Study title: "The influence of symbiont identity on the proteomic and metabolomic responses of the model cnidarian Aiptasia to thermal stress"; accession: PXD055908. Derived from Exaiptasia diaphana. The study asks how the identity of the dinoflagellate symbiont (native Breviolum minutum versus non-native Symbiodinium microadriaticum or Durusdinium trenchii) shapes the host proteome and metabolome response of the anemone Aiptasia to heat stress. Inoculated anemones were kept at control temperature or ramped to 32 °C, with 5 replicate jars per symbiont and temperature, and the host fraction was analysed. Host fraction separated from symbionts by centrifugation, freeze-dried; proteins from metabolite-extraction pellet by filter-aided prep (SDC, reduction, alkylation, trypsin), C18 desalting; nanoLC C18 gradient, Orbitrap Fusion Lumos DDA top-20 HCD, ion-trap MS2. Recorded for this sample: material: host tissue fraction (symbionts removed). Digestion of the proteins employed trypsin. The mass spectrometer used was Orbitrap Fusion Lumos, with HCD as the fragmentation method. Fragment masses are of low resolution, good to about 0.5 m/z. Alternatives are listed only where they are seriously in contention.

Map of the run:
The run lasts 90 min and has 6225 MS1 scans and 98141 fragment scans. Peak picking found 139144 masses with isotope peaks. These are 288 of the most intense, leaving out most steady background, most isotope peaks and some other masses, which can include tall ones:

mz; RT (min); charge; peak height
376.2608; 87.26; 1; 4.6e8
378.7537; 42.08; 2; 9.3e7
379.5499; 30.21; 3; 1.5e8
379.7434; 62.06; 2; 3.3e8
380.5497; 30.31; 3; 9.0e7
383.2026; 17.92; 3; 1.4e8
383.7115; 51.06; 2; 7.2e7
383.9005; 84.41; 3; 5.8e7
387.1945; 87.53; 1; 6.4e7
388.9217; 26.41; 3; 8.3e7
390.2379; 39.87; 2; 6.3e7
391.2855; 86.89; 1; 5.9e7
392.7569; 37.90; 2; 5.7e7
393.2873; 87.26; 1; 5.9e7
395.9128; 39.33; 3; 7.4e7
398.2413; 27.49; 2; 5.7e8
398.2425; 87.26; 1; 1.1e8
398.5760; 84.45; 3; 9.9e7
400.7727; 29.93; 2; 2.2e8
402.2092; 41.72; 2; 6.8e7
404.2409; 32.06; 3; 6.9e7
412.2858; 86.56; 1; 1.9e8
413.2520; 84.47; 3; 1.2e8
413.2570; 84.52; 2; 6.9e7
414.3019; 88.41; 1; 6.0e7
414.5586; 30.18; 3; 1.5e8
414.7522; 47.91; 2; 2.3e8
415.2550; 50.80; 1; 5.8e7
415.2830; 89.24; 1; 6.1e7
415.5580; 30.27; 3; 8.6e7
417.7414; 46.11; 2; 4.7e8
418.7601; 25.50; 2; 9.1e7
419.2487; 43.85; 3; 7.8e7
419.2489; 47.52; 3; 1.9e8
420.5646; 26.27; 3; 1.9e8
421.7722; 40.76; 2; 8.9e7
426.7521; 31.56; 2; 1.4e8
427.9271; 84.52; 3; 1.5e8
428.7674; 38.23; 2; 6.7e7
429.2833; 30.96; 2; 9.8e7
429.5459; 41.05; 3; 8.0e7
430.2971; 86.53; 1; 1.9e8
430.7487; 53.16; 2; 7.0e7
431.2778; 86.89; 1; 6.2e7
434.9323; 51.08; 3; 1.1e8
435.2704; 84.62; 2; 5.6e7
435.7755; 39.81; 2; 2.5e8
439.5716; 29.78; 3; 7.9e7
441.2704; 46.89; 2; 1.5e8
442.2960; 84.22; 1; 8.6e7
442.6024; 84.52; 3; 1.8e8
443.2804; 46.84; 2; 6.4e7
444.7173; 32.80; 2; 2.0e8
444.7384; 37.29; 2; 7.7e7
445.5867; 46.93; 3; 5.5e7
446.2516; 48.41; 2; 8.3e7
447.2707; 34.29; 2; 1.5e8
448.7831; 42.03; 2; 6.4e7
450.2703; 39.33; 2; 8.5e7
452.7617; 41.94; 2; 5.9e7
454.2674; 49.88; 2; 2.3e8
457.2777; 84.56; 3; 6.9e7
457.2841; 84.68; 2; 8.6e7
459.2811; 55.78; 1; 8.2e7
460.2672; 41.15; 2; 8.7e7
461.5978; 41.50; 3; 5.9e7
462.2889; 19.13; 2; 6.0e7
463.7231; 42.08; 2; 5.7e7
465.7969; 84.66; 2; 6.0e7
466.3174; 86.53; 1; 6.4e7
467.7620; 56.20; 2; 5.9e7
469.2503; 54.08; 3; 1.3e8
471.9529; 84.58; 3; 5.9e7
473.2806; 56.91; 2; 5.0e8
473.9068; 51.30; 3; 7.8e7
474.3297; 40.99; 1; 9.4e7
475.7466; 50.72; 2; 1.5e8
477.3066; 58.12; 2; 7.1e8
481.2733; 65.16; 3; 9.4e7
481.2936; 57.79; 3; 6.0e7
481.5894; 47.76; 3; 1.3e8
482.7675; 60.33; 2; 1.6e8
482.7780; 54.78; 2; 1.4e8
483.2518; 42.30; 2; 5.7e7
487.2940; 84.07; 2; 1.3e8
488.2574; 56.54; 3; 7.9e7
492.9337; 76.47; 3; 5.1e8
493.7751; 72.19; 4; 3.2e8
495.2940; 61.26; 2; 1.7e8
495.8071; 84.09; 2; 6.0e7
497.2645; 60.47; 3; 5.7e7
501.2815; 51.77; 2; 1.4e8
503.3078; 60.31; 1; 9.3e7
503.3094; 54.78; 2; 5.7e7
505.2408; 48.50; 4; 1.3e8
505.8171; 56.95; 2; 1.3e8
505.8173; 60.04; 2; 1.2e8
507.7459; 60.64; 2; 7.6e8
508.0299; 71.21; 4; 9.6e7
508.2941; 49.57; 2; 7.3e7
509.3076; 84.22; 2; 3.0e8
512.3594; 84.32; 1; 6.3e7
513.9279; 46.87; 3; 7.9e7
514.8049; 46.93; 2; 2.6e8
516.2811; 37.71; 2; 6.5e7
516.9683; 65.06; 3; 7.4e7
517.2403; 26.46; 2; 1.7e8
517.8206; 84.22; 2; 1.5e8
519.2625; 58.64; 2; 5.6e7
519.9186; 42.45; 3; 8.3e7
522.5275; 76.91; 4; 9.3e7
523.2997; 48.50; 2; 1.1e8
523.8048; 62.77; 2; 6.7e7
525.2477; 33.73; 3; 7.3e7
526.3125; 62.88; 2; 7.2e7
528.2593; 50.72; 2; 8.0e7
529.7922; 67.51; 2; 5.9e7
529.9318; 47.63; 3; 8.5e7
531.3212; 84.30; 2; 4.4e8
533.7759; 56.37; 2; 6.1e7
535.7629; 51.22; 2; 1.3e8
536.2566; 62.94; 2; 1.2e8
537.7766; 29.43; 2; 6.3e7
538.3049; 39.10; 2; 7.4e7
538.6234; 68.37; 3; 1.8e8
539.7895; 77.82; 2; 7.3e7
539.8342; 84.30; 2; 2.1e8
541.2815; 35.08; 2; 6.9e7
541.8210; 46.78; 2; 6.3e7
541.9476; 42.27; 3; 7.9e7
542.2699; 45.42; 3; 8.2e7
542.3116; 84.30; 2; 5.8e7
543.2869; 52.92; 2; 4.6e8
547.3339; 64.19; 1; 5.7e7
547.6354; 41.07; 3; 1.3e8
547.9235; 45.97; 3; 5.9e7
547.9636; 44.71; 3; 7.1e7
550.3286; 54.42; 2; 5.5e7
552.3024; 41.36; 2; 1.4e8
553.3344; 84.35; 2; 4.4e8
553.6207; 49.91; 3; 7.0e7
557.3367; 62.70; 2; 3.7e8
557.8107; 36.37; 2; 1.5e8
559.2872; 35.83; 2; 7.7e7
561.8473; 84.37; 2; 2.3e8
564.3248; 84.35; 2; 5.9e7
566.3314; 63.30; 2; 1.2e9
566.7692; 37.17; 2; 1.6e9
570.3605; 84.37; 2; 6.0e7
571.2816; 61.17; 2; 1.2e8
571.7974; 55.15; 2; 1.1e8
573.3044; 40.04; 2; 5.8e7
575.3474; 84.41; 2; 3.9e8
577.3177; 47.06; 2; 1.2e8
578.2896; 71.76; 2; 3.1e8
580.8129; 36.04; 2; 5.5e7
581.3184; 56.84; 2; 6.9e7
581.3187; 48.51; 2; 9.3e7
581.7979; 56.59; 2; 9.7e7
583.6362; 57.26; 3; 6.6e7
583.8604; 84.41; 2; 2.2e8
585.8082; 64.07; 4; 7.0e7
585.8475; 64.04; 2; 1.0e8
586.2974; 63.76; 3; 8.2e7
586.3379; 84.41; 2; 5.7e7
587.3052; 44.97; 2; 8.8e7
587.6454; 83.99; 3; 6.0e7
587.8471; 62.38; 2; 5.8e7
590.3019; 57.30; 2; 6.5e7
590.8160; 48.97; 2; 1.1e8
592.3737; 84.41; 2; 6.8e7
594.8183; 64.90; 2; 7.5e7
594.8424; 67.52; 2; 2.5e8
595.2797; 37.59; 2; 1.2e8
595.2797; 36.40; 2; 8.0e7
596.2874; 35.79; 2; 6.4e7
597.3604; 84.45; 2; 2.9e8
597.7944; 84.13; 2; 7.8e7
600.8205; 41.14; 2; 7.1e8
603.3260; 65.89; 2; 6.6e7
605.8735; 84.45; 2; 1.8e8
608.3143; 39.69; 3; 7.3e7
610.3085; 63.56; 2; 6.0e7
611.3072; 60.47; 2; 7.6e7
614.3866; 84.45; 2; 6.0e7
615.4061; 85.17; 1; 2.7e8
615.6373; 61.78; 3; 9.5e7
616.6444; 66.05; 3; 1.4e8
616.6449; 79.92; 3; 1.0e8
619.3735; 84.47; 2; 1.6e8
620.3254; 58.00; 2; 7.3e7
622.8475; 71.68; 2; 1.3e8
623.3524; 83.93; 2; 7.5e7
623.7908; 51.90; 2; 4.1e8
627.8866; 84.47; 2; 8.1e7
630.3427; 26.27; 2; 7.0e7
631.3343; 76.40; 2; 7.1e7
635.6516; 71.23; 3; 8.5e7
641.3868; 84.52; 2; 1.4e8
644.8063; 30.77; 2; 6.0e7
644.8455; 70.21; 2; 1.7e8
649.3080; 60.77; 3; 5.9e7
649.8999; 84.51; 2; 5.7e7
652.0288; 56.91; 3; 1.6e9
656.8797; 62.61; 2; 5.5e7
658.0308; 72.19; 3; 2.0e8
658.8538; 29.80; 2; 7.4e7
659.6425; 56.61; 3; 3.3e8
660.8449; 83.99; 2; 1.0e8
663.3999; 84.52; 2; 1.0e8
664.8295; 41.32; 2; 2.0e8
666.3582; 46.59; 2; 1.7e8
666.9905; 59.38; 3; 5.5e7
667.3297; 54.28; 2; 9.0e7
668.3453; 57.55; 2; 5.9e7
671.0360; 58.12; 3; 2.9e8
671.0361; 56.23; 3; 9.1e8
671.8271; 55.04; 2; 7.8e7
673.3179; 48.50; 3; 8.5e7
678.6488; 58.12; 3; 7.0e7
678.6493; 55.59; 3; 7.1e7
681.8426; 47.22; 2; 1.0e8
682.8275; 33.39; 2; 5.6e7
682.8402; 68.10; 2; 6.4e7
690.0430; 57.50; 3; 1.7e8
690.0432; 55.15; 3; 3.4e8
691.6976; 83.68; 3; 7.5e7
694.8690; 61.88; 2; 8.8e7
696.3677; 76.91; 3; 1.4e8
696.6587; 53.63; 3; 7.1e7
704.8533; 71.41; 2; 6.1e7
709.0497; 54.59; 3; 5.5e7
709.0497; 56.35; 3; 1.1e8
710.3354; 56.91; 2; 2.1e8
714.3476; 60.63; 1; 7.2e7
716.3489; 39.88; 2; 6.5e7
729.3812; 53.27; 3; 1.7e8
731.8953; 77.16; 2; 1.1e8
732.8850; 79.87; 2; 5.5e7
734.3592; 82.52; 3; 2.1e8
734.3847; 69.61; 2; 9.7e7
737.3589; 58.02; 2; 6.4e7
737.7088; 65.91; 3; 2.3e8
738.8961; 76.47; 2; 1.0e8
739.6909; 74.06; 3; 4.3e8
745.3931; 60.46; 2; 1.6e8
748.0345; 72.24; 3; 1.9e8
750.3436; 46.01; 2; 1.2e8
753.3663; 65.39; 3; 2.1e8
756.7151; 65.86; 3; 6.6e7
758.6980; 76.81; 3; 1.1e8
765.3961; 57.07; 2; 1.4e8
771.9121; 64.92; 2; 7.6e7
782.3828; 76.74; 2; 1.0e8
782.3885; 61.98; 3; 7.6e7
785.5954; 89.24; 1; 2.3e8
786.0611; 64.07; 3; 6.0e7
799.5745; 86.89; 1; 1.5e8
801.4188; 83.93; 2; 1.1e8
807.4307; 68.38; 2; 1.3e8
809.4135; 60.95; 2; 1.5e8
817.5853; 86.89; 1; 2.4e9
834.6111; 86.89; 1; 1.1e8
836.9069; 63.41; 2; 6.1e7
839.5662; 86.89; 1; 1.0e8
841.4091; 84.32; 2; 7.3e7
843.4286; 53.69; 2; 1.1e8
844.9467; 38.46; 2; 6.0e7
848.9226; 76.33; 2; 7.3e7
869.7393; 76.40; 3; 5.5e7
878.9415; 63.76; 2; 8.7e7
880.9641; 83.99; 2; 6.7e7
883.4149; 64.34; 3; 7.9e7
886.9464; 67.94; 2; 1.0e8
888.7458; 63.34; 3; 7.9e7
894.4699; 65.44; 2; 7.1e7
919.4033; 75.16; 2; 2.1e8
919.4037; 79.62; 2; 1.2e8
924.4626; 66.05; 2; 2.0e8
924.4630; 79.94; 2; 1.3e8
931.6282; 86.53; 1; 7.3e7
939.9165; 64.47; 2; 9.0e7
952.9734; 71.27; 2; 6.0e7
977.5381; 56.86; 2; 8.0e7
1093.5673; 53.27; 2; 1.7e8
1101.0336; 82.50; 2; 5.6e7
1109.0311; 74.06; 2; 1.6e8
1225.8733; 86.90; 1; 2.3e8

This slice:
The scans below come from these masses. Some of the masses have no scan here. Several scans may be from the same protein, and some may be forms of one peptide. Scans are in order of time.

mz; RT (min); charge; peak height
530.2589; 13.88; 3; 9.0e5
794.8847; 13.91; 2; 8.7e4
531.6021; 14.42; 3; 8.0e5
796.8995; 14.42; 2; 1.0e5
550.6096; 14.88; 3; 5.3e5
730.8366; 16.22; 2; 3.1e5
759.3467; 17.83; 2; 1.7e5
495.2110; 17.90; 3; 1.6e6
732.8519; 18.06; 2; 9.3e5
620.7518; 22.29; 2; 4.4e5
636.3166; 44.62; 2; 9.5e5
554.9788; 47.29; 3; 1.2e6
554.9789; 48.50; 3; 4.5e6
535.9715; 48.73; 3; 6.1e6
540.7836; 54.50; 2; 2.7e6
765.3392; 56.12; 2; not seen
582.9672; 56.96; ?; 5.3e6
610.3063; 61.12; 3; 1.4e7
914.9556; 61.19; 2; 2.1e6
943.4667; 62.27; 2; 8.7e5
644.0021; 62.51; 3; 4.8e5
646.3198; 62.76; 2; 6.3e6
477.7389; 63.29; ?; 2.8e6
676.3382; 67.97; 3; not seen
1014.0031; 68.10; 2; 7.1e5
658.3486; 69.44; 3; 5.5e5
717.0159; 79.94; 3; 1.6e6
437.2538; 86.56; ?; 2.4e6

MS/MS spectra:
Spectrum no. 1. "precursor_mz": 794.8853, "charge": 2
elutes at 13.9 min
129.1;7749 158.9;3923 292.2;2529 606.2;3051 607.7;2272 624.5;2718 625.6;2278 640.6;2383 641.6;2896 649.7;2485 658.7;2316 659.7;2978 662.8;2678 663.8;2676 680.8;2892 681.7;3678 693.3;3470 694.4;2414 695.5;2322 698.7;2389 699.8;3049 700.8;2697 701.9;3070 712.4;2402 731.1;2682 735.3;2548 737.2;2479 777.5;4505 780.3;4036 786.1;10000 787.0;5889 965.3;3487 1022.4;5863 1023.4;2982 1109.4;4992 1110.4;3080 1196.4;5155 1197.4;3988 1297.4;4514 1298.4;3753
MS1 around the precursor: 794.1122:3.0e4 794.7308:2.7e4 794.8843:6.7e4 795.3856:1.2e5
Assigned peaks: {"606.2": "y6", "693.3": "y7", "780.3": "y8", "965.3": "y10", "1022.4": "y11", "1109.4": "y12", "1196.4": "y13", "1297.4": "y14", "649.7": "y14^2+", "731.1": "y15^2+", "292.2": "b2", "607.7": "b13^2+", "698.7": "b15-H2O^2+", "786.1": "p-H2O^2+", "1023.4": "y11 isotope", "1110.4": "y12 isotope", "1197.4": "y13 isotope", "1298.4": "y14 isotope"}
Best match: KYTSSGGQSSGSSVTR (confident)
Source protein: Uncharacterized protein (A0A913WWE5)

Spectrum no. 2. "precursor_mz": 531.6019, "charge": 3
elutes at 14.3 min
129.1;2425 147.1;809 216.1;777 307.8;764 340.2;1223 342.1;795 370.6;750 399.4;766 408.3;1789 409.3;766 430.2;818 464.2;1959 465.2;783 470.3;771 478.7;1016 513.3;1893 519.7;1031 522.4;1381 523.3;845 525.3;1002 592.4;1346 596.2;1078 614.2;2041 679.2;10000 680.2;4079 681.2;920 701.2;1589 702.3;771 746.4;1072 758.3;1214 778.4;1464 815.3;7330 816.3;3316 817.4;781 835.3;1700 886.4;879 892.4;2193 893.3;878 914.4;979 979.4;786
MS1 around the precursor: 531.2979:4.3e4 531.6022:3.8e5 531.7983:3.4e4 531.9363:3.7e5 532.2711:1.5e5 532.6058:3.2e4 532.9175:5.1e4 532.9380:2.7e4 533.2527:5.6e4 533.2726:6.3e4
Assigned peaks: {"147.1": "y1", "464.2": "y4", "592.4": "y5", "679.2": "y6", "340.2": "y6^2+", "778.4": "y7", "835.3": "y8", "892.4": "y9", "979.4": "y10", "746.4": "y15^2+", "513.3": "b5", "614.2": "b6", "307.8": "b6^2+", "701.2": "b7", "758.3": "b8", "815.3": "b9", "408.3": "b9^2+", "914.4": "b10", "129.1": "y1-H2O", "596.2": "b6-H2O", "370.6": "b8-H2O^2+", "465.2": "y4 isotope", "680.2": "y6 isotope", "702.3": "b7 isotope", "816.3": "b9 isotope", "893.3": "y9 isotope"}
Best match: TSRPATSGGVSQSTEK (confident)
Source protein: Uncharacterized protein (A0A913WWE5)

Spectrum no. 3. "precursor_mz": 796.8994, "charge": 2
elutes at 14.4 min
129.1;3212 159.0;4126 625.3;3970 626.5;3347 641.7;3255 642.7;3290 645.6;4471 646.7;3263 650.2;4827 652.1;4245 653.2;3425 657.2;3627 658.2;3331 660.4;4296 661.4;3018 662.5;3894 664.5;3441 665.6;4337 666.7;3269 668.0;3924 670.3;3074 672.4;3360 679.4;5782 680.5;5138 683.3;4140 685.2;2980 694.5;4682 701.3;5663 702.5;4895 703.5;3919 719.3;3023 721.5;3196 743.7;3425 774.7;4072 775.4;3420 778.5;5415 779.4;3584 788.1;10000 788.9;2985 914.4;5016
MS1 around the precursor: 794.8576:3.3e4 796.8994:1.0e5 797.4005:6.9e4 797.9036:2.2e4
Same neutral mass as scan 2, in a different charge state and at about the same time. Shared peaks include scan 2's b7, b10, y6 and y7.
Assigned peaks: {"679.4": "y6", "778.5": "y7", "701.3": "b7", "914.4": "b10", "129.1": "y1-H2O", "683.3": "b7-H2O", "788.1": "p-H2O^2+"}
Best match: TSRPATSGGVSQSTEK (probable)
Source protein: Uncharacterized protein (A0A913WWE5)

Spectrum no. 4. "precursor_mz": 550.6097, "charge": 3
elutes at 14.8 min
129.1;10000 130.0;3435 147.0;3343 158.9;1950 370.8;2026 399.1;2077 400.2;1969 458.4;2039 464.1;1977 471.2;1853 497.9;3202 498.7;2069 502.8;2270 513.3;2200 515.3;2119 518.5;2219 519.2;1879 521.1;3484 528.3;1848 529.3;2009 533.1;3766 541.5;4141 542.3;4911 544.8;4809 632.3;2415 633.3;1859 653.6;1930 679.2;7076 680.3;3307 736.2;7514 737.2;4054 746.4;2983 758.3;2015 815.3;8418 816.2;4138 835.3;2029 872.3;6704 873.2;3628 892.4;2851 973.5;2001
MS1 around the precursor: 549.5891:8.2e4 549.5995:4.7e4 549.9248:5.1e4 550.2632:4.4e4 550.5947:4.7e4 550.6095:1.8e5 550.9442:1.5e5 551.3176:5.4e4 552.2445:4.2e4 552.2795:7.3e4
Assigned peaks: {"147.0": "y1", "464.1": "y4", "679.2": "y6", "835.3": "y8", "892.4": "y9", "746.4": "y15^2+", "497.9": "y15^3+", "158.9": "b1", "758.3": "b7", "815.3": "b8", "872.3": "b9", "129.1": "y1-H2O", "399.1": "b8-H2O^2+", "471.2": "a4", "544.8": "p-H2O^3+", "680.3": "y6 isotope", "816.2": "b8 isotope", "873.2": "b9 isotope"}
Best match: (cam)-TSRPATSGGVSQSTEK (possible); else TSRPATSGGVSQSTE(cam)K (unlikely)
Source protein: Uncharacterized protein (A0A913WWE5), if the peptide is right

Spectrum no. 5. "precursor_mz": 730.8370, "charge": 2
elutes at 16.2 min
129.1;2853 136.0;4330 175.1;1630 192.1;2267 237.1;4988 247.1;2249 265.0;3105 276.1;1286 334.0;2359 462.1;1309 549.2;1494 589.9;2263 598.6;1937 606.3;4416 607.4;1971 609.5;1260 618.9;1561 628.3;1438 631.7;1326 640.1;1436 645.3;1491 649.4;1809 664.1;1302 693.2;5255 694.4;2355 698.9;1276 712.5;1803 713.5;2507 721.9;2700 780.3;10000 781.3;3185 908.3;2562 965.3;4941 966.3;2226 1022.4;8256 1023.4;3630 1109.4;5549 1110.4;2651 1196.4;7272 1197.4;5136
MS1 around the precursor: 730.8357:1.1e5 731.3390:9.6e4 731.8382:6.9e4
Relative to scan 1, this peptide measures about 128.10 Da lighter. The peaks in common include that scan's y6, y7, y8, y10, y11, y12, y13 and y14^2+.
Assigned peaks: {"175.1": "y1", "276.1": "y2", "462.1": "y4", "549.2": "y5", "606.3": "y6", "693.2": "y7", "780.3": "y8", "908.3": "y9", "965.3": "y10", "1022.4": "y11", "1109.4": "y12", "1196.4": "y13", "649.4": "y14^2+", "265.0": "b2", "589.9": "y13-H2O^2+", "247.1": "b2-H2O", "334.0": "b3-H2O", "664.1": "b7-NH3", "237.1": "a2", "721.9": "p-H2O^2+", "607.4": "y6 isotope", "694.4": "y7 isotope", "781.3": "y8 isotope", "966.3": "y10 isotope", "1023.4": "y11 isotope", "1110.4": "y12 isotope", "1197.4": "y13 isotope"}
Best match: YTSSGGQSSGSSVTR (confident)
Source protein: Uncharacterized protein (A0A913WWE5)

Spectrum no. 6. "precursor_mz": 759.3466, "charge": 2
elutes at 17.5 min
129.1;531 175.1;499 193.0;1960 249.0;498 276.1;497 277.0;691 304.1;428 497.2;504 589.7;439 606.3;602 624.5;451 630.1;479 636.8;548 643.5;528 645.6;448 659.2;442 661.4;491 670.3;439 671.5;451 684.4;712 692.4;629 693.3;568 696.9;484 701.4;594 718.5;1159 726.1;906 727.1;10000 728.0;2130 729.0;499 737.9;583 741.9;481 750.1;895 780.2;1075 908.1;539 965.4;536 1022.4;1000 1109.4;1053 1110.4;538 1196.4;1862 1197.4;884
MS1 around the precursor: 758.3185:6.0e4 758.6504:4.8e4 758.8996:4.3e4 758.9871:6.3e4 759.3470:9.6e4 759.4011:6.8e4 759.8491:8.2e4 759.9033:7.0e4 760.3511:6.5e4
Relative to scan 5, this peptide measures about 57.02 Da heavier. Shared peaks include that scan's y1, y2, y6, y8, y10, y11, y12 and y13.
Assigned peaks: {"175.1": "y1", "276.1": "y2", "606.3": "y6", "780.2": "y8", "965.4": "y10", "1022.4": "y11", "1109.4": "y12", "1196.4": "y13", "304.1": "b2-H2O", "193.0": "a1", "750.1": "p-H2O^2+", "1110.4": "y12 isotope", "1197.4": "y13 isotope"}
Best match: (cam)-YTSSGGQSSGSSVTR (likely)
Source protein: Uncharacterized protein (A0A913WWE5), if the peptide is right

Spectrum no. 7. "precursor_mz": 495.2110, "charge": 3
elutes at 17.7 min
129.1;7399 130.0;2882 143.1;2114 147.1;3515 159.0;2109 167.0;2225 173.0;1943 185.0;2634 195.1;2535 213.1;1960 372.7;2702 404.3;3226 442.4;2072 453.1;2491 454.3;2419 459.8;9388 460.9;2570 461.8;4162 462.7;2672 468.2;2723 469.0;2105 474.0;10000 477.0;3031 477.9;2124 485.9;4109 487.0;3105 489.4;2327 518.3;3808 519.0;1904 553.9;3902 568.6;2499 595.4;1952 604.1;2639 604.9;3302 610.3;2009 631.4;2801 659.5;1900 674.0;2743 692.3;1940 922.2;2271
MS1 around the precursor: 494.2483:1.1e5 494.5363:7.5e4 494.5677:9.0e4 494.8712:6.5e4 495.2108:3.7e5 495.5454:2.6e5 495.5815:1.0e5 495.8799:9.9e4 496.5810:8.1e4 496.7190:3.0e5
Assigned peaks: {"147.1": "y1", "692.3": "y5", "404.3": "y6^2+", "922.2": "y7", "461.8": "y7^2+", "518.3": "y8^2+", "553.9": "y9^2+", "477.0": "b8^2+", "129.1": "y1-H2O", "595.4": "y10-H2O^2+", "489.4": "p-H2O^3+"}
Best match: M(ox)ETALDDC(cam)NRDK (confident)
Source protein: Uncharacterized protein (A0A913WWE5)

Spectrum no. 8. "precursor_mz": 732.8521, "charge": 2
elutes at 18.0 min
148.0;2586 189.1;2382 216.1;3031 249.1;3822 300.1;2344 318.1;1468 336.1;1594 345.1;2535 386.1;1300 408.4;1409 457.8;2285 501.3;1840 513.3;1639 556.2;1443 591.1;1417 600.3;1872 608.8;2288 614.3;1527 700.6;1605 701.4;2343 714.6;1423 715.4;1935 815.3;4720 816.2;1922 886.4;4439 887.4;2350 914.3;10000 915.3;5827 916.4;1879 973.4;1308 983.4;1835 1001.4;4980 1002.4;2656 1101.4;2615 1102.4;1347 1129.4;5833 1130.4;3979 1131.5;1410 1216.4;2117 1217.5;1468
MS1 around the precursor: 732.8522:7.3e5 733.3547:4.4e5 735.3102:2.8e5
Compared with scan 2, this peptide measures about 128.09 Da lighter. Shared peaks include scan 2's b5, b6, b7, b9, b9^2+ and b10. Shifted by that mass: scan 2's y4 to 336.1 (y3 here).
Assigned peaks: {"148.0": "y1", "249.1": "y2", "336.1": "y3", "189.1": "b2", "345.1": "b3", "513.3": "b5", "614.3": "b6", "701.4": "b7", "815.3": "b9", "408.4": "b9^2+", "914.3": "b10", "457.8": "b10^2+", "1001.4": "b11", "501.3": "b11^2+", "1129.4": "b12", "1216.4": "b13", "608.8": "b13^2+", "318.1": "y3-H2O", "983.4": "b11-H2O", "973.4": "a11", "816.2": "b9 isotope", "915.3": "b10 isotope", "1002.4": "b11 isotope", "1130.4": "b12 isotope", "1217.5": "b13 isotope"}
Best match: TSRPATSGGVSQSTE (confident)
Source protein: Uncharacterized protein (A0A913WWE5)

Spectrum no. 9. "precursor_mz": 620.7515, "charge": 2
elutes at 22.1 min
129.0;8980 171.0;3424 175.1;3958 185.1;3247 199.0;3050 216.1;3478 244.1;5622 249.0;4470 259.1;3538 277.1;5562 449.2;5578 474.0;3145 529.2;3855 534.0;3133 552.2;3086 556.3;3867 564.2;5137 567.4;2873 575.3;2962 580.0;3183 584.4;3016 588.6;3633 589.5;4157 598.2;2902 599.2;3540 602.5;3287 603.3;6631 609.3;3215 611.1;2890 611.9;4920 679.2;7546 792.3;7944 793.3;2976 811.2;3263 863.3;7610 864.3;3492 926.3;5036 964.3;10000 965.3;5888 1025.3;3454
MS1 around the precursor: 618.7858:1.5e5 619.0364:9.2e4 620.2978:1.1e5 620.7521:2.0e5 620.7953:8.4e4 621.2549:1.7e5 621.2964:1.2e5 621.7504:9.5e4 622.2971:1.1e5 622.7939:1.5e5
Assigned peaks: {"175.1": "y1", "564.2": "y4", "679.2": "y5", "792.3": "y6", "863.3": "y7", "964.3": "y8", "277.1": "b2", "249.0": "a2", "449.2": "y3 or b4", "611.9": "p-H2O^2+", "793.3": "y6 isotope", "864.3": "y7 isotope", "965.3": "y8 isotope"}
Best match: M(ox)ETALDDC(cam)NR (confident)
Source protein: Uncharacterized protein (A0A913WWE5)

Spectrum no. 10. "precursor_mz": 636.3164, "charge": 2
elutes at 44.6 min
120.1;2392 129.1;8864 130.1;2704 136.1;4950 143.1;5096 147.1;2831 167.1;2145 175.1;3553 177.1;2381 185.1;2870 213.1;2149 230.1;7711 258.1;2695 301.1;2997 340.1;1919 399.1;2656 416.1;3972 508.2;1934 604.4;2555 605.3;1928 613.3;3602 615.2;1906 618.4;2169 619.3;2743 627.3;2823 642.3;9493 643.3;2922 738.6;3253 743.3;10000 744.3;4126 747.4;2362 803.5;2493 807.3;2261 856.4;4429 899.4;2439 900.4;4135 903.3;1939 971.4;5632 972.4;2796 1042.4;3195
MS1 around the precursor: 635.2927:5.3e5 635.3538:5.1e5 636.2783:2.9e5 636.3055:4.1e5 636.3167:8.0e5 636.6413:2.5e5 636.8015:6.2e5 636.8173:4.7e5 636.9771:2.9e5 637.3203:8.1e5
Assigned peaks: {"175.1": "y1", "642.3": "y5", "743.3": "y6", "856.4": "y7", "971.4": "y8", "1042.4": "y9", "230.1": "b2", "301.1": "b3", "416.1": "b4", "213.1": "b2-NH3", "399.1": "b4-NH3", "627.3": "p-H2O^2+", "643.3": "y5 isotope", "744.3": "y6 isotope", "972.4": "y8 isotope"}
Best match: DNADITPEQLR (confident)
Source protein: Acetyl-coenzyme A synthetase (A0A913XKK6)

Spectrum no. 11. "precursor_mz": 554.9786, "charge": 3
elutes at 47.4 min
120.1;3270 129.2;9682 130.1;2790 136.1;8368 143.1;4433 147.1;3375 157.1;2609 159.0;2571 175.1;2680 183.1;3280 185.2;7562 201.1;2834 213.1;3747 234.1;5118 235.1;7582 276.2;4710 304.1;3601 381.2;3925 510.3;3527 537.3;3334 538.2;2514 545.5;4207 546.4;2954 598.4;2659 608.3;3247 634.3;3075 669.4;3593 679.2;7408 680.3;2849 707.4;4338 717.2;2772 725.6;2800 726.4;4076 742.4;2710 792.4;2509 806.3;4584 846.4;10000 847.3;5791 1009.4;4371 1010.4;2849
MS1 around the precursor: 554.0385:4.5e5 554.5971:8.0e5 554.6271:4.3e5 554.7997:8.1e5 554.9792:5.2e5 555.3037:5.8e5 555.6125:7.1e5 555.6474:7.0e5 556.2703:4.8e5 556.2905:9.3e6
Assigned peaks: {"147.1": "y1", "545.5": "y4", "598.4": "y11^2+", "634.3": "y12^2+", "669.4": "y13^2+", "726.4": "y14^2+", "213.1": "b2", "129.2": "y1-H2O", "717.2": "y14-H2O^2+", "185.2": "a2"}
Best match: IVLAAAGGVNHDE(cam)LVK (unlikely); else IVLAAAGGVNH(cam)DELVK (unlikely); else IVLAAAGGVNHD(cam)ELVK (unlikely)
Source protein: Mitochondrial-processing peptidase subunit beta (A0A913XHY2), if the peptide is right

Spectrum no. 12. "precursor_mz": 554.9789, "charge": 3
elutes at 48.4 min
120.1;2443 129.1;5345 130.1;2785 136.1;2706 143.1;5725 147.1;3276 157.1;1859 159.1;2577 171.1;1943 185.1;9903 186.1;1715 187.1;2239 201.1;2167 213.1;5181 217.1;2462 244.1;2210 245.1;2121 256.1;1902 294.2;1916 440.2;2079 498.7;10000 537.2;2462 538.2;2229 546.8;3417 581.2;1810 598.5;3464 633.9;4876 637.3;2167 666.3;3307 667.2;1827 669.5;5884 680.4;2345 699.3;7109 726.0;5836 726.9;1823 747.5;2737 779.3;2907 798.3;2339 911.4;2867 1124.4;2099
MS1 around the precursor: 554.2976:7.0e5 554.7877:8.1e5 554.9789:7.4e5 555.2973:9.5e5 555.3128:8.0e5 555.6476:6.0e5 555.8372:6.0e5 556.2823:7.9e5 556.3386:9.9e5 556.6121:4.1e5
Assigned peaks: {"147.1": "y1", "911.4": "y7", "1124.4": "y10", "598.5": "y11^2+", "633.9": "y12^2+", "669.5": "y13^2+", "726.0": "y14^2+", "213.1": "b2", "129.1": "y1-H2O", "779.3": "y6-H2O", "185.1": "a2"}
Best match: IVLAAAGGVNH(cam)DELVK (unlikely); else IVLAAAGGVNHDE(cam)LVK (unlikely); else IVLAAAGGVNHD(cam)ELVK (unlikely)
Source protein: Mitochondrial-processing peptidase subunit beta (A0A913XHY2), if the peptide is right

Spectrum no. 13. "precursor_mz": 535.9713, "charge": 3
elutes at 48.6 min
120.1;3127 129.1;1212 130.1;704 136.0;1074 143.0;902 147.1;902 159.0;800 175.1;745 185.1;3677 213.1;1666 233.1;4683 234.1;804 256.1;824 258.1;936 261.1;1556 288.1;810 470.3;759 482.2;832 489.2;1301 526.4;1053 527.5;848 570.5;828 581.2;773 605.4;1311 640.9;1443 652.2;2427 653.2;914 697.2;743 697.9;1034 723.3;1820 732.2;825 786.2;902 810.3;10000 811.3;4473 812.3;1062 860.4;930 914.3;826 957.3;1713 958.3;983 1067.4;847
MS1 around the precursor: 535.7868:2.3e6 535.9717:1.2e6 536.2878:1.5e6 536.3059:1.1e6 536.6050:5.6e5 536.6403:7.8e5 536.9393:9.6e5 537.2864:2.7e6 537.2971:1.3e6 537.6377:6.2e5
Assigned peaks: {"147.1": "y1", "1067.4": "y10", "605.4": "y12^2+", "640.9": "y13^2+", "697.2": "y14^2+", "213.1": "b2", "129.1": "y1-H2O", "470.3": "y4-H2O", "723.3": "y6-NH3", "185.1": "a2"}
Best match: IVLAAAGGVNHDELVK (probable)
Source protein: Mitochondrial-processing peptidase subunit beta (A0A913XHY2)

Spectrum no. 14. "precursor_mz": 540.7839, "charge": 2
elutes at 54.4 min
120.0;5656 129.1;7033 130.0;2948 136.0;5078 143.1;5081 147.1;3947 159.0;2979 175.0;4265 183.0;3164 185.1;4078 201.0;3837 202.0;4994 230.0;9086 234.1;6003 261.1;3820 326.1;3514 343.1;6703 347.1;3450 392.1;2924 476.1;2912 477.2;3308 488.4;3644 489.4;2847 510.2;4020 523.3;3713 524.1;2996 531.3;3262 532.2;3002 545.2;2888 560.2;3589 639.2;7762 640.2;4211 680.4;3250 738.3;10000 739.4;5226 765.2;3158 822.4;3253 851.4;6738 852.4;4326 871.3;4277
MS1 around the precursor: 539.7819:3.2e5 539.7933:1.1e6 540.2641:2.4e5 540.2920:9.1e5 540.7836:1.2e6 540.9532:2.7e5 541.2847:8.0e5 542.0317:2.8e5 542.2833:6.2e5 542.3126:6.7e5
Assigned peaks: {"147.1": "y1", "234.1": "y2", "347.1": "y3", "510.2": "y4", "639.2": "y5", "738.3": "y6", "851.4": "y7", "230.0": "b2", "343.1": "b3", "326.1": "b3-NH3", "202.0": "a2", "136.0": "Y immonium", "640.2": "y5 isotope", "739.4": "y6 isotope", "852.4": "y7 isotope"}
Best match: NDLVEYISK (confident)
Source protein: Mitochondrial-processing peptidase subunit beta (A0A913XHY2)

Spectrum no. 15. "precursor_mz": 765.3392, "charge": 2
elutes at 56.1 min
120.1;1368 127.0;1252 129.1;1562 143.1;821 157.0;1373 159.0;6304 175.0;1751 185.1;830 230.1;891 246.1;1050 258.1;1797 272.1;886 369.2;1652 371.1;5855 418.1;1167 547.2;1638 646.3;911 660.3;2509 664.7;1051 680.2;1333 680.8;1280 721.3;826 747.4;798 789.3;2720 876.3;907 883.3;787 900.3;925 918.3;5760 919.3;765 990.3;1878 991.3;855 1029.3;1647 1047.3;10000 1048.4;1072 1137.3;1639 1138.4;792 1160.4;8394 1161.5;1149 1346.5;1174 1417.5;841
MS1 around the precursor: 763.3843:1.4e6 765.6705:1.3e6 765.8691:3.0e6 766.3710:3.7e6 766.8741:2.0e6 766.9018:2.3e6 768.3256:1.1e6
Assigned peaks: {"175.0": "y1", "272.1": "y2", "369.2": "y3", "646.3": "y5", "876.3": "y7", "990.3": "y8", "1137.3": "y9", "159.0": "b2", "246.1": "b3", "1047.3": "b9", "157.0": "y1-H2O", "1029.3": "b9-H2O", "120.1": "F immonium", "991.3": "y8 isotope", "1048.4": "b9 isotope", "1138.4": "y9 isotope"}
Best match: ASSFFNDDYNPPR (confident)
Source protein: Acetyl-coenzyme A synthetase (A0A913XKK6)

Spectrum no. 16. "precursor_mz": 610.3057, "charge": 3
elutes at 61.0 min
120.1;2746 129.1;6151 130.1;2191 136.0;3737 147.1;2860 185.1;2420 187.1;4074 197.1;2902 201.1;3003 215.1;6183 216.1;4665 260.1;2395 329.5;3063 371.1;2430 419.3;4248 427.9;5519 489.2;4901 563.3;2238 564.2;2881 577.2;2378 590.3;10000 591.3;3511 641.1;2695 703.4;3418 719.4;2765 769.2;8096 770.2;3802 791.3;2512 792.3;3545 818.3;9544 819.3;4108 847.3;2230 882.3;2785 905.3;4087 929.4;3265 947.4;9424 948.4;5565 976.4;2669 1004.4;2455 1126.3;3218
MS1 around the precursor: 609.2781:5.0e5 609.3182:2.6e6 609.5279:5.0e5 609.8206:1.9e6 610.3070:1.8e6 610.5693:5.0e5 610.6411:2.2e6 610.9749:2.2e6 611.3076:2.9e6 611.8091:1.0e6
Assigned peaks: {"147.1": "y1", "260.1": "y2", "489.2": "y4", "590.3": "y5", "703.4": "y6", "818.3": "y7", "947.4": "y8", "641.1": "b5", "769.2": "b6", "882.3": "b7", "1126.3": "b9", "564.2": "b9^2+", "129.1": "y1-H2O", "371.1": "y3-NH3", "136.0": "Y immonium", "591.3": "y5 isotope", "770.2": "b6 isotope", "819.3": "y7 isotope", "948.4": "y8 isotope"}
Best match: SKYDM(ox)QIEDLTTQLK (confident)
Source protein: Uncharacterized protein (A0A913WWE5)

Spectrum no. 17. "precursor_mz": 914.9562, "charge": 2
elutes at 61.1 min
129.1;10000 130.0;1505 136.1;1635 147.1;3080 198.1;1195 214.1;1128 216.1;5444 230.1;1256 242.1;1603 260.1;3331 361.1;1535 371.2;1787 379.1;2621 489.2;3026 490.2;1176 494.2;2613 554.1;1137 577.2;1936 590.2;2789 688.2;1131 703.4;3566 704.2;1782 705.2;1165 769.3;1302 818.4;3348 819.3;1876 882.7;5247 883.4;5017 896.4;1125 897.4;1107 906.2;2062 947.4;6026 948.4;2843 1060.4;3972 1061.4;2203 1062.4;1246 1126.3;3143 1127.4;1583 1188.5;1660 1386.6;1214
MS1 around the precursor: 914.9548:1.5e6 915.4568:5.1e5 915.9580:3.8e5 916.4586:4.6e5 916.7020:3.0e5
The same neutral mass as scan 16, at another charge and at about the same time. The peaks in common include scan 16's b9, y1, y2, y4, y5, y6, y7 and y8.
Assigned peaks: {"147.1": "y1", "260.1": "y2", "489.2": "y4", "590.2": "y5", "703.4": "y6", "818.4": "y7", "947.4": "y8", "1060.4": "y9", "1188.5": "y10", "216.1": "b2", "379.1": "b3", "494.2": "b4", "769.3": "b6", "1126.3": "b9", "129.1": "y1-H2O", "242.1": "y2-H2O", "371.2": "y3-NH3", "198.1": "b2-H2O", "361.1": "b3-H2O", "906.2": "p-H2O^2+", "136.1": "Y immonium", "490.2": "y4 isotope", "704.2": "y6 isotope", "819.3": "y7 isotope", "948.4": "y8 isotope", "1061.4": "y9 isotope", "1127.4": "b9 isotope"}
Best match: SKYDM(ox)QIEDLTTQLK (confident)
Source protein: Uncharacterized protein (A0A913WWE5)

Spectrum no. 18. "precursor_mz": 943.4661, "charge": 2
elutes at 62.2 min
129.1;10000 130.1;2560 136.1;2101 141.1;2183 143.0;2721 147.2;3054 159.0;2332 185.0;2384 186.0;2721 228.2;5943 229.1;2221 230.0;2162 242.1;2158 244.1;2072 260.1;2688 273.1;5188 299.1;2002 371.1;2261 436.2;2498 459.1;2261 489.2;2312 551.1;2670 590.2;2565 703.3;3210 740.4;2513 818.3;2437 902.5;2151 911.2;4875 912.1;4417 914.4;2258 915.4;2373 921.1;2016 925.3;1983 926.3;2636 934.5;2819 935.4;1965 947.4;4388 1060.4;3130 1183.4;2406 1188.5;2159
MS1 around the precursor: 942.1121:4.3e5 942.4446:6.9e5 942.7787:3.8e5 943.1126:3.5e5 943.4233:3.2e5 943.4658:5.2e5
Relative to scan 17, this peptide measures about 57.02 Da heavier. The peaks in common include that scan's y2, y4, y5, y6, y7, y8, y9 and y10. Moved by the same mass: scan 17's b2 to 273.1, b3 to 436.2, b4 to 551.1, b9 to 1183.4.
Assigned peaks: {"147.2": "y1", "260.1": "y2", "489.2": "y4", "590.2": "y5", "703.3": "y6", "818.3": "y7", "947.4": "y8", "1060.4": "y9", "1188.5": "y10", "273.1": "b2", "436.2": "b3", "551.1": "b4", "1183.4": "b9", "129.1": "y1-H2O", "242.1": "y2-H2O", "371.1": "y3-NH3", "934.5": "p-H2O^2+", "136.1": "Y immonium"}
Best match: (cam)-SKYDM(ox)QIEDLTTQLK (likely); else SK(cam)YDM(ox)QIEDLTTQLK (unlikely)
Source protein: Uncharacterized protein (A0A913WWE5), if the peptide is right

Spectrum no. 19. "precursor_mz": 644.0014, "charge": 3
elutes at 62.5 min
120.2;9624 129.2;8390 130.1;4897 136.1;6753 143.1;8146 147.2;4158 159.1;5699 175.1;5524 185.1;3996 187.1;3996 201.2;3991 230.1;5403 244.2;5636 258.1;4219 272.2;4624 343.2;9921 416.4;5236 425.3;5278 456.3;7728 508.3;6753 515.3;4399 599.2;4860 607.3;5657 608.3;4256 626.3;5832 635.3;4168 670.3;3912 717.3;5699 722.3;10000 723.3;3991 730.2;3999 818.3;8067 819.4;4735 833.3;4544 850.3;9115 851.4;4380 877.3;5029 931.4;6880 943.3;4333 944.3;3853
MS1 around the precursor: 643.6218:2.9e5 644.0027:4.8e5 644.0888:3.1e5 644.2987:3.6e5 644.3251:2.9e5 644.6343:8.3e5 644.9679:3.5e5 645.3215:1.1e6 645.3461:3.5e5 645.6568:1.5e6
Assigned peaks: {"175.1": "y1", "515.3": "y4", "717.3": "y6", "818.3": "y7", "931.4": "y8", "599.2": "b5", "670.3": "b6", "607.3": "b11^2+", "819.4": "y7 isotope"}
Best match: (cam)-INDAQAETVITSDQIVR (possible); else INDAQAE(cam)TVITSDQIVR (unlikely)
Source protein: Acetyl-coenzyme A synthetase (A0A913XKK6), if the peptide is right

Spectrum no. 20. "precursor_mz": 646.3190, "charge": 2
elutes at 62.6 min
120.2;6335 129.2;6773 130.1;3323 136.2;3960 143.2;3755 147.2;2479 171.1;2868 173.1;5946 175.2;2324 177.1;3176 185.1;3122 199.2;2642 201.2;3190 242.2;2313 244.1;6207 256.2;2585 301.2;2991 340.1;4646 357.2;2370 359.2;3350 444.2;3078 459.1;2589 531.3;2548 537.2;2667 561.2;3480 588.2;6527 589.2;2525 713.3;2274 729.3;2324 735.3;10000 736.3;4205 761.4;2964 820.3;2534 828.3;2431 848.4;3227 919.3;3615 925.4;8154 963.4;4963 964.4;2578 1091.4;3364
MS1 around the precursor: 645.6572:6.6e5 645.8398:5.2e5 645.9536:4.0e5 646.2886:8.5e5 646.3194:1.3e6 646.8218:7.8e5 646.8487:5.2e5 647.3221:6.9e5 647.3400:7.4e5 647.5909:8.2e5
Assigned peaks: {"175.2": "y1", "359.2": "y3", "531.3": "y5", "588.2": "y6", "735.3": "y7", "848.4": "y8", "963.4": "y9", "1091.4": "y10", "201.2": "b2", "444.2": "b4", "761.4": "b7", "537.2": "y10-H2O^2+", "173.1": "a2", "301.2": "a3", "120.2": "F immonium", "589.2": "y6 isotope", "736.3": "y7 isotope", "964.4": "y9 isotope"}
Best match: SIQDIFGGDSPR (confident)
Source protein: Uncharacterized protein (A0A913WWE5)

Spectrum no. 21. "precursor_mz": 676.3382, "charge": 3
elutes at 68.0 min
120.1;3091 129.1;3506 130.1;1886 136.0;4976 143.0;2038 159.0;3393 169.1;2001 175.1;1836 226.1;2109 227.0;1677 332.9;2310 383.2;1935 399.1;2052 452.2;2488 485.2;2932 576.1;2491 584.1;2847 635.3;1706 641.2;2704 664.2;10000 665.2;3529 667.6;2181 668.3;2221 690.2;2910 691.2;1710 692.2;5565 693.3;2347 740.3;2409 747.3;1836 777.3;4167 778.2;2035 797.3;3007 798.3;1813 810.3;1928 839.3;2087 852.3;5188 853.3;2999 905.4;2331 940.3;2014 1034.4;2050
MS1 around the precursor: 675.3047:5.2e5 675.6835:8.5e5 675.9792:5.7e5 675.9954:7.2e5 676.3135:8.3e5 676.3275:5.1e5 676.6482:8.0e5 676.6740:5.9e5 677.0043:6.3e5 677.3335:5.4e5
Assigned peaks: {"175.1": "y1", "452.2": "y3", "664.2": "y5", "777.3": "y6", "905.4": "y7", "1034.4": "y8", "485.2": "b4", "584.1": "b5", "641.2": "b6", "740.3": "b7", "797.3": "b8", "399.1": "b8^2+", "635.3": "y11-H2O^2+", "136.0": "Y immonium", "665.2": "y5 isotope", "778.2": "y6 isotope", "798.3": "b8 isotope"}
Best match: (cam)-C(cam)PAVVGVGPVEQLPDYNR (possible)
Source protein: Mitochondrial-processing peptidase subunit beta (A0A913XHY2), if the peptide is right

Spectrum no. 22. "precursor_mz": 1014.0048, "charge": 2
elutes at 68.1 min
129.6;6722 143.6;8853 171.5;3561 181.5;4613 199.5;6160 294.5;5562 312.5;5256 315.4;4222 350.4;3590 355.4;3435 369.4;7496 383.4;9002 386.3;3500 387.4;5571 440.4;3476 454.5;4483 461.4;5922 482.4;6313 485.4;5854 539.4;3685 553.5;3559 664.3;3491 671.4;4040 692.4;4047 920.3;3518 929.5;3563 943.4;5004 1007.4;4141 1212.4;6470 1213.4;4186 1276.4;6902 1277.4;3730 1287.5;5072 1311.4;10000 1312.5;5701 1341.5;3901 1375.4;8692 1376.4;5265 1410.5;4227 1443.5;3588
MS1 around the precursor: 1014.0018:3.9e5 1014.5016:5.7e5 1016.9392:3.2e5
Assigned peaks: {"664.3": "y5", "1287.5": "y11", "315.4": "b2", "386.3": "b3", "485.4": "b4"}
Best match: (cam)-C(cam)PAVVGVGPVEQLPDYNR (possible)
Source protein: Mitochondrial-processing peptidase subunit beta (A0A913XHY2), if the peptide is right

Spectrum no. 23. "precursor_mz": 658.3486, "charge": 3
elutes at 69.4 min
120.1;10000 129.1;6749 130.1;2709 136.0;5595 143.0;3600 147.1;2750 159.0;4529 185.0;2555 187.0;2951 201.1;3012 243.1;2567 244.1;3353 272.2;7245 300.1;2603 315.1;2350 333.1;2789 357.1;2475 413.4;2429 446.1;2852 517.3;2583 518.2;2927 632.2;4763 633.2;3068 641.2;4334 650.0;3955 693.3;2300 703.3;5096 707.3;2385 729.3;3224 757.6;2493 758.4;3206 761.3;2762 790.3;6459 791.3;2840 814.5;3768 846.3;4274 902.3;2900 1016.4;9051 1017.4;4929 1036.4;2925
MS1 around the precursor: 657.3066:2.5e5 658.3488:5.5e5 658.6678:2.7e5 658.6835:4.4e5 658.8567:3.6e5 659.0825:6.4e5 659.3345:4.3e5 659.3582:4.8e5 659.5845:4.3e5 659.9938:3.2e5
Assigned peaks: {"333.1": "y3", "446.1": "y4", "517.3": "y5", "632.2": "y6", "703.3": "y7", "790.3": "y8", "902.3": "y18^2+", "761.3": "b8", "1036.4": "b11", "729.3": "b15^2+", "315.1": "y3-H2O", "143.0": "a2", "120.1": "F immonium", "791.3": "y8 isotope"}
Best match: IGAPHSVVFAGFSADALASR (probable)
Source protein: Acetyl-coenzyme A synthetase (A0A913XKK6)

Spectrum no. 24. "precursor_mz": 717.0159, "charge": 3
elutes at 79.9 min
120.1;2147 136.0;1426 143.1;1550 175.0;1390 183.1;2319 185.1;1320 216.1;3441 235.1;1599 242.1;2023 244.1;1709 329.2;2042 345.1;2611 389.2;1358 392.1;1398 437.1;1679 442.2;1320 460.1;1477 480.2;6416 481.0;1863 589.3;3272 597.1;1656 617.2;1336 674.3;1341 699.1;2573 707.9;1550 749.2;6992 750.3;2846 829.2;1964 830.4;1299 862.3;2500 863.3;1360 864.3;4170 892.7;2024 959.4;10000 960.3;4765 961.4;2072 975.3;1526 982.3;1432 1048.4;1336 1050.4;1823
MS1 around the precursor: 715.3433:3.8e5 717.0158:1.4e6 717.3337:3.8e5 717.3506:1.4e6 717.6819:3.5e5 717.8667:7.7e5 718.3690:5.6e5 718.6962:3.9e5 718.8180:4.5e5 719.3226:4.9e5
Assigned peaks: {"175.0": "y1", "345.1": "y3", "460.1": "y4", "749.2": "y6", "862.3": "y7", "959.4": "y8", "480.2": "y8^2+", "216.1": "b2", "329.2": "b3", "442.2": "b4", "707.9": "y13-H2O^2+", "589.3": "y5 or b5", "750.3": "y6 isotope", "863.3": "y7 isotope", "960.3": "y8 isotope"}
Best match: TNILM(ox)QLDGSTPIC(cam)EDIGR (confident)
Source protein: Mitochondrial-processing peptidase subunit beta (A0A913XHY2)

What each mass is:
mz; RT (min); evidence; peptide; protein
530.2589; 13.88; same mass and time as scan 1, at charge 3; KYTSSGGQSSGSSVTR; Uncharacterized protein (A0A913WWE5)
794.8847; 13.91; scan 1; KYTSSGGQSSGSSVTR; Uncharacterized protein (A0A913WWE5)
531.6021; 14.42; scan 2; TSRPATSGGVSQSTEK; Uncharacterized protein (A0A913WWE5)
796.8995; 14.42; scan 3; TSRPATSGGVSQSTEK; Uncharacterized protein (A0A913WWE5)
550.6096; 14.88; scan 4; (cam)-TSRPATSGGVSQSTEK (only a guess); Uncharacterized protein (A0A913WWE5), if the peptide is right
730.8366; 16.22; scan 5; YTSSGGQSSGSSVTR; Uncharacterized protein (A0A913WWE5)
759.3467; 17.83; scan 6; (cam)-YTSSGGQSSGSSVTR (uncertain); Uncharacterized protein (A0A913WWE5), if the peptide is right
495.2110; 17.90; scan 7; M(ox)ETALDDC(cam)NRDK; Uncharacterized protein (A0A913WWE5)
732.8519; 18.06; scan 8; TSRPATSGGVSQSTE; Uncharacterized protein (A0A913WWE5)
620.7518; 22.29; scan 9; M(ox)ETALDDC(cam)NR; Uncharacterized protein (A0A913WWE5)
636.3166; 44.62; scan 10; DNADITPEQLR; Acetyl-coenzyme A synthetase (A0A913XKK6)
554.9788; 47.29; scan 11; IVLAAAGGVNHDE(cam)LVK (only a guess); Mitochondrial-processing peptidase subunit beta (A0A913XHY2), if the peptide is right
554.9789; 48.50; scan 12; IVLAAAGGVNH(cam)DELVK (only a guess); Mitochondrial-processing peptidase subunit beta (A0A913XHY2), if the peptide is right
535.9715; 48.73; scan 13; IVLAAAGGVNHDELVK; Mitochondrial-processing peptidase subunit beta (A0A913XHY2)
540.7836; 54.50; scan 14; NDLVEYISK; Mitochondrial-processing peptidase subunit beta (A0A913XHY2)
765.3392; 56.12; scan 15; ASSFFNDDYNPPR; Acetyl-coenzyme A synthetase (A0A913XKK6)
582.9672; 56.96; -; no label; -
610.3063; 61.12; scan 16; SKYDM(ox)QIEDLTTQLK; Uncharacterized protein (A0A913WWE5)
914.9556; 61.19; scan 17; SKYDM(ox)QIEDLTTQLK; Uncharacterized protein (A0A913WWE5)
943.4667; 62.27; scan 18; (cam)-SKYDM(ox)QIEDLTTQLK (uncertain); Uncharacterized protein (A0A913WWE5), if the peptide is right
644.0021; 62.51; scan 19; (cam)-INDAQAETVITSDQIVR (uncertain); Acetyl-coenzyme A synthetase (A0A913XKK6), if the peptide is right
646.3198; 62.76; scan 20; SIQDIFGGDSPR; Uncharacterized protein (A0A913WWE5)
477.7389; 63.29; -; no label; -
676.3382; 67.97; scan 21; (cam)-C(cam)PAVVGVGPVEQLPDYNR (only a guess); Mitochondrial-processing peptidase subunit beta (A0A913XHY2), if the peptide is right
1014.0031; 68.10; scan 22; (cam)-C(cam)PAVVGVGPVEQLPDYNR (only a guess); Mitochondrial-processing peptidase subunit beta (A0A913XHY2), if the peptide is right
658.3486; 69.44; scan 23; IGAPHSVVFAGFSADALASR; Acetyl-coenzyme A synthetase (A0A913XKK6)
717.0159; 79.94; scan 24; TNILM(ox)QLDGSTPIC(cam)EDIGR; Mitochondrial-processing peptidase subunit beta (A0A913XHY2)
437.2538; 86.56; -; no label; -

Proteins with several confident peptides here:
- Scans 1, 2, 3, 5, 7, 8, 9, 16, 17 and 20: 8 peptides of Uncharacterized protein (A0A913WWE5). These scans cover residues 2667-2678, 2690-2704 and 2749-2792 of its 2825 residues. Scans 4, 6 and 18 may belong here too.
- Scans 10, 15 and 23: 3 peptides of Acetyl-coenzyme A synthetase (A0A913XKK6). These scans cover residues 23-35, 173-192 and 585-595 of its 676 residues. Scan 19 may belong here too.
- Scans 13, 14 and 24: 3 peptides of Mitochondrial-processing peptidase subunit beta (A0A913XHY2). These scans cover residues 221-229, 236-251 and 402-420 of its 485 residues. Scans 11, 12, 21 and 22 may belong here too.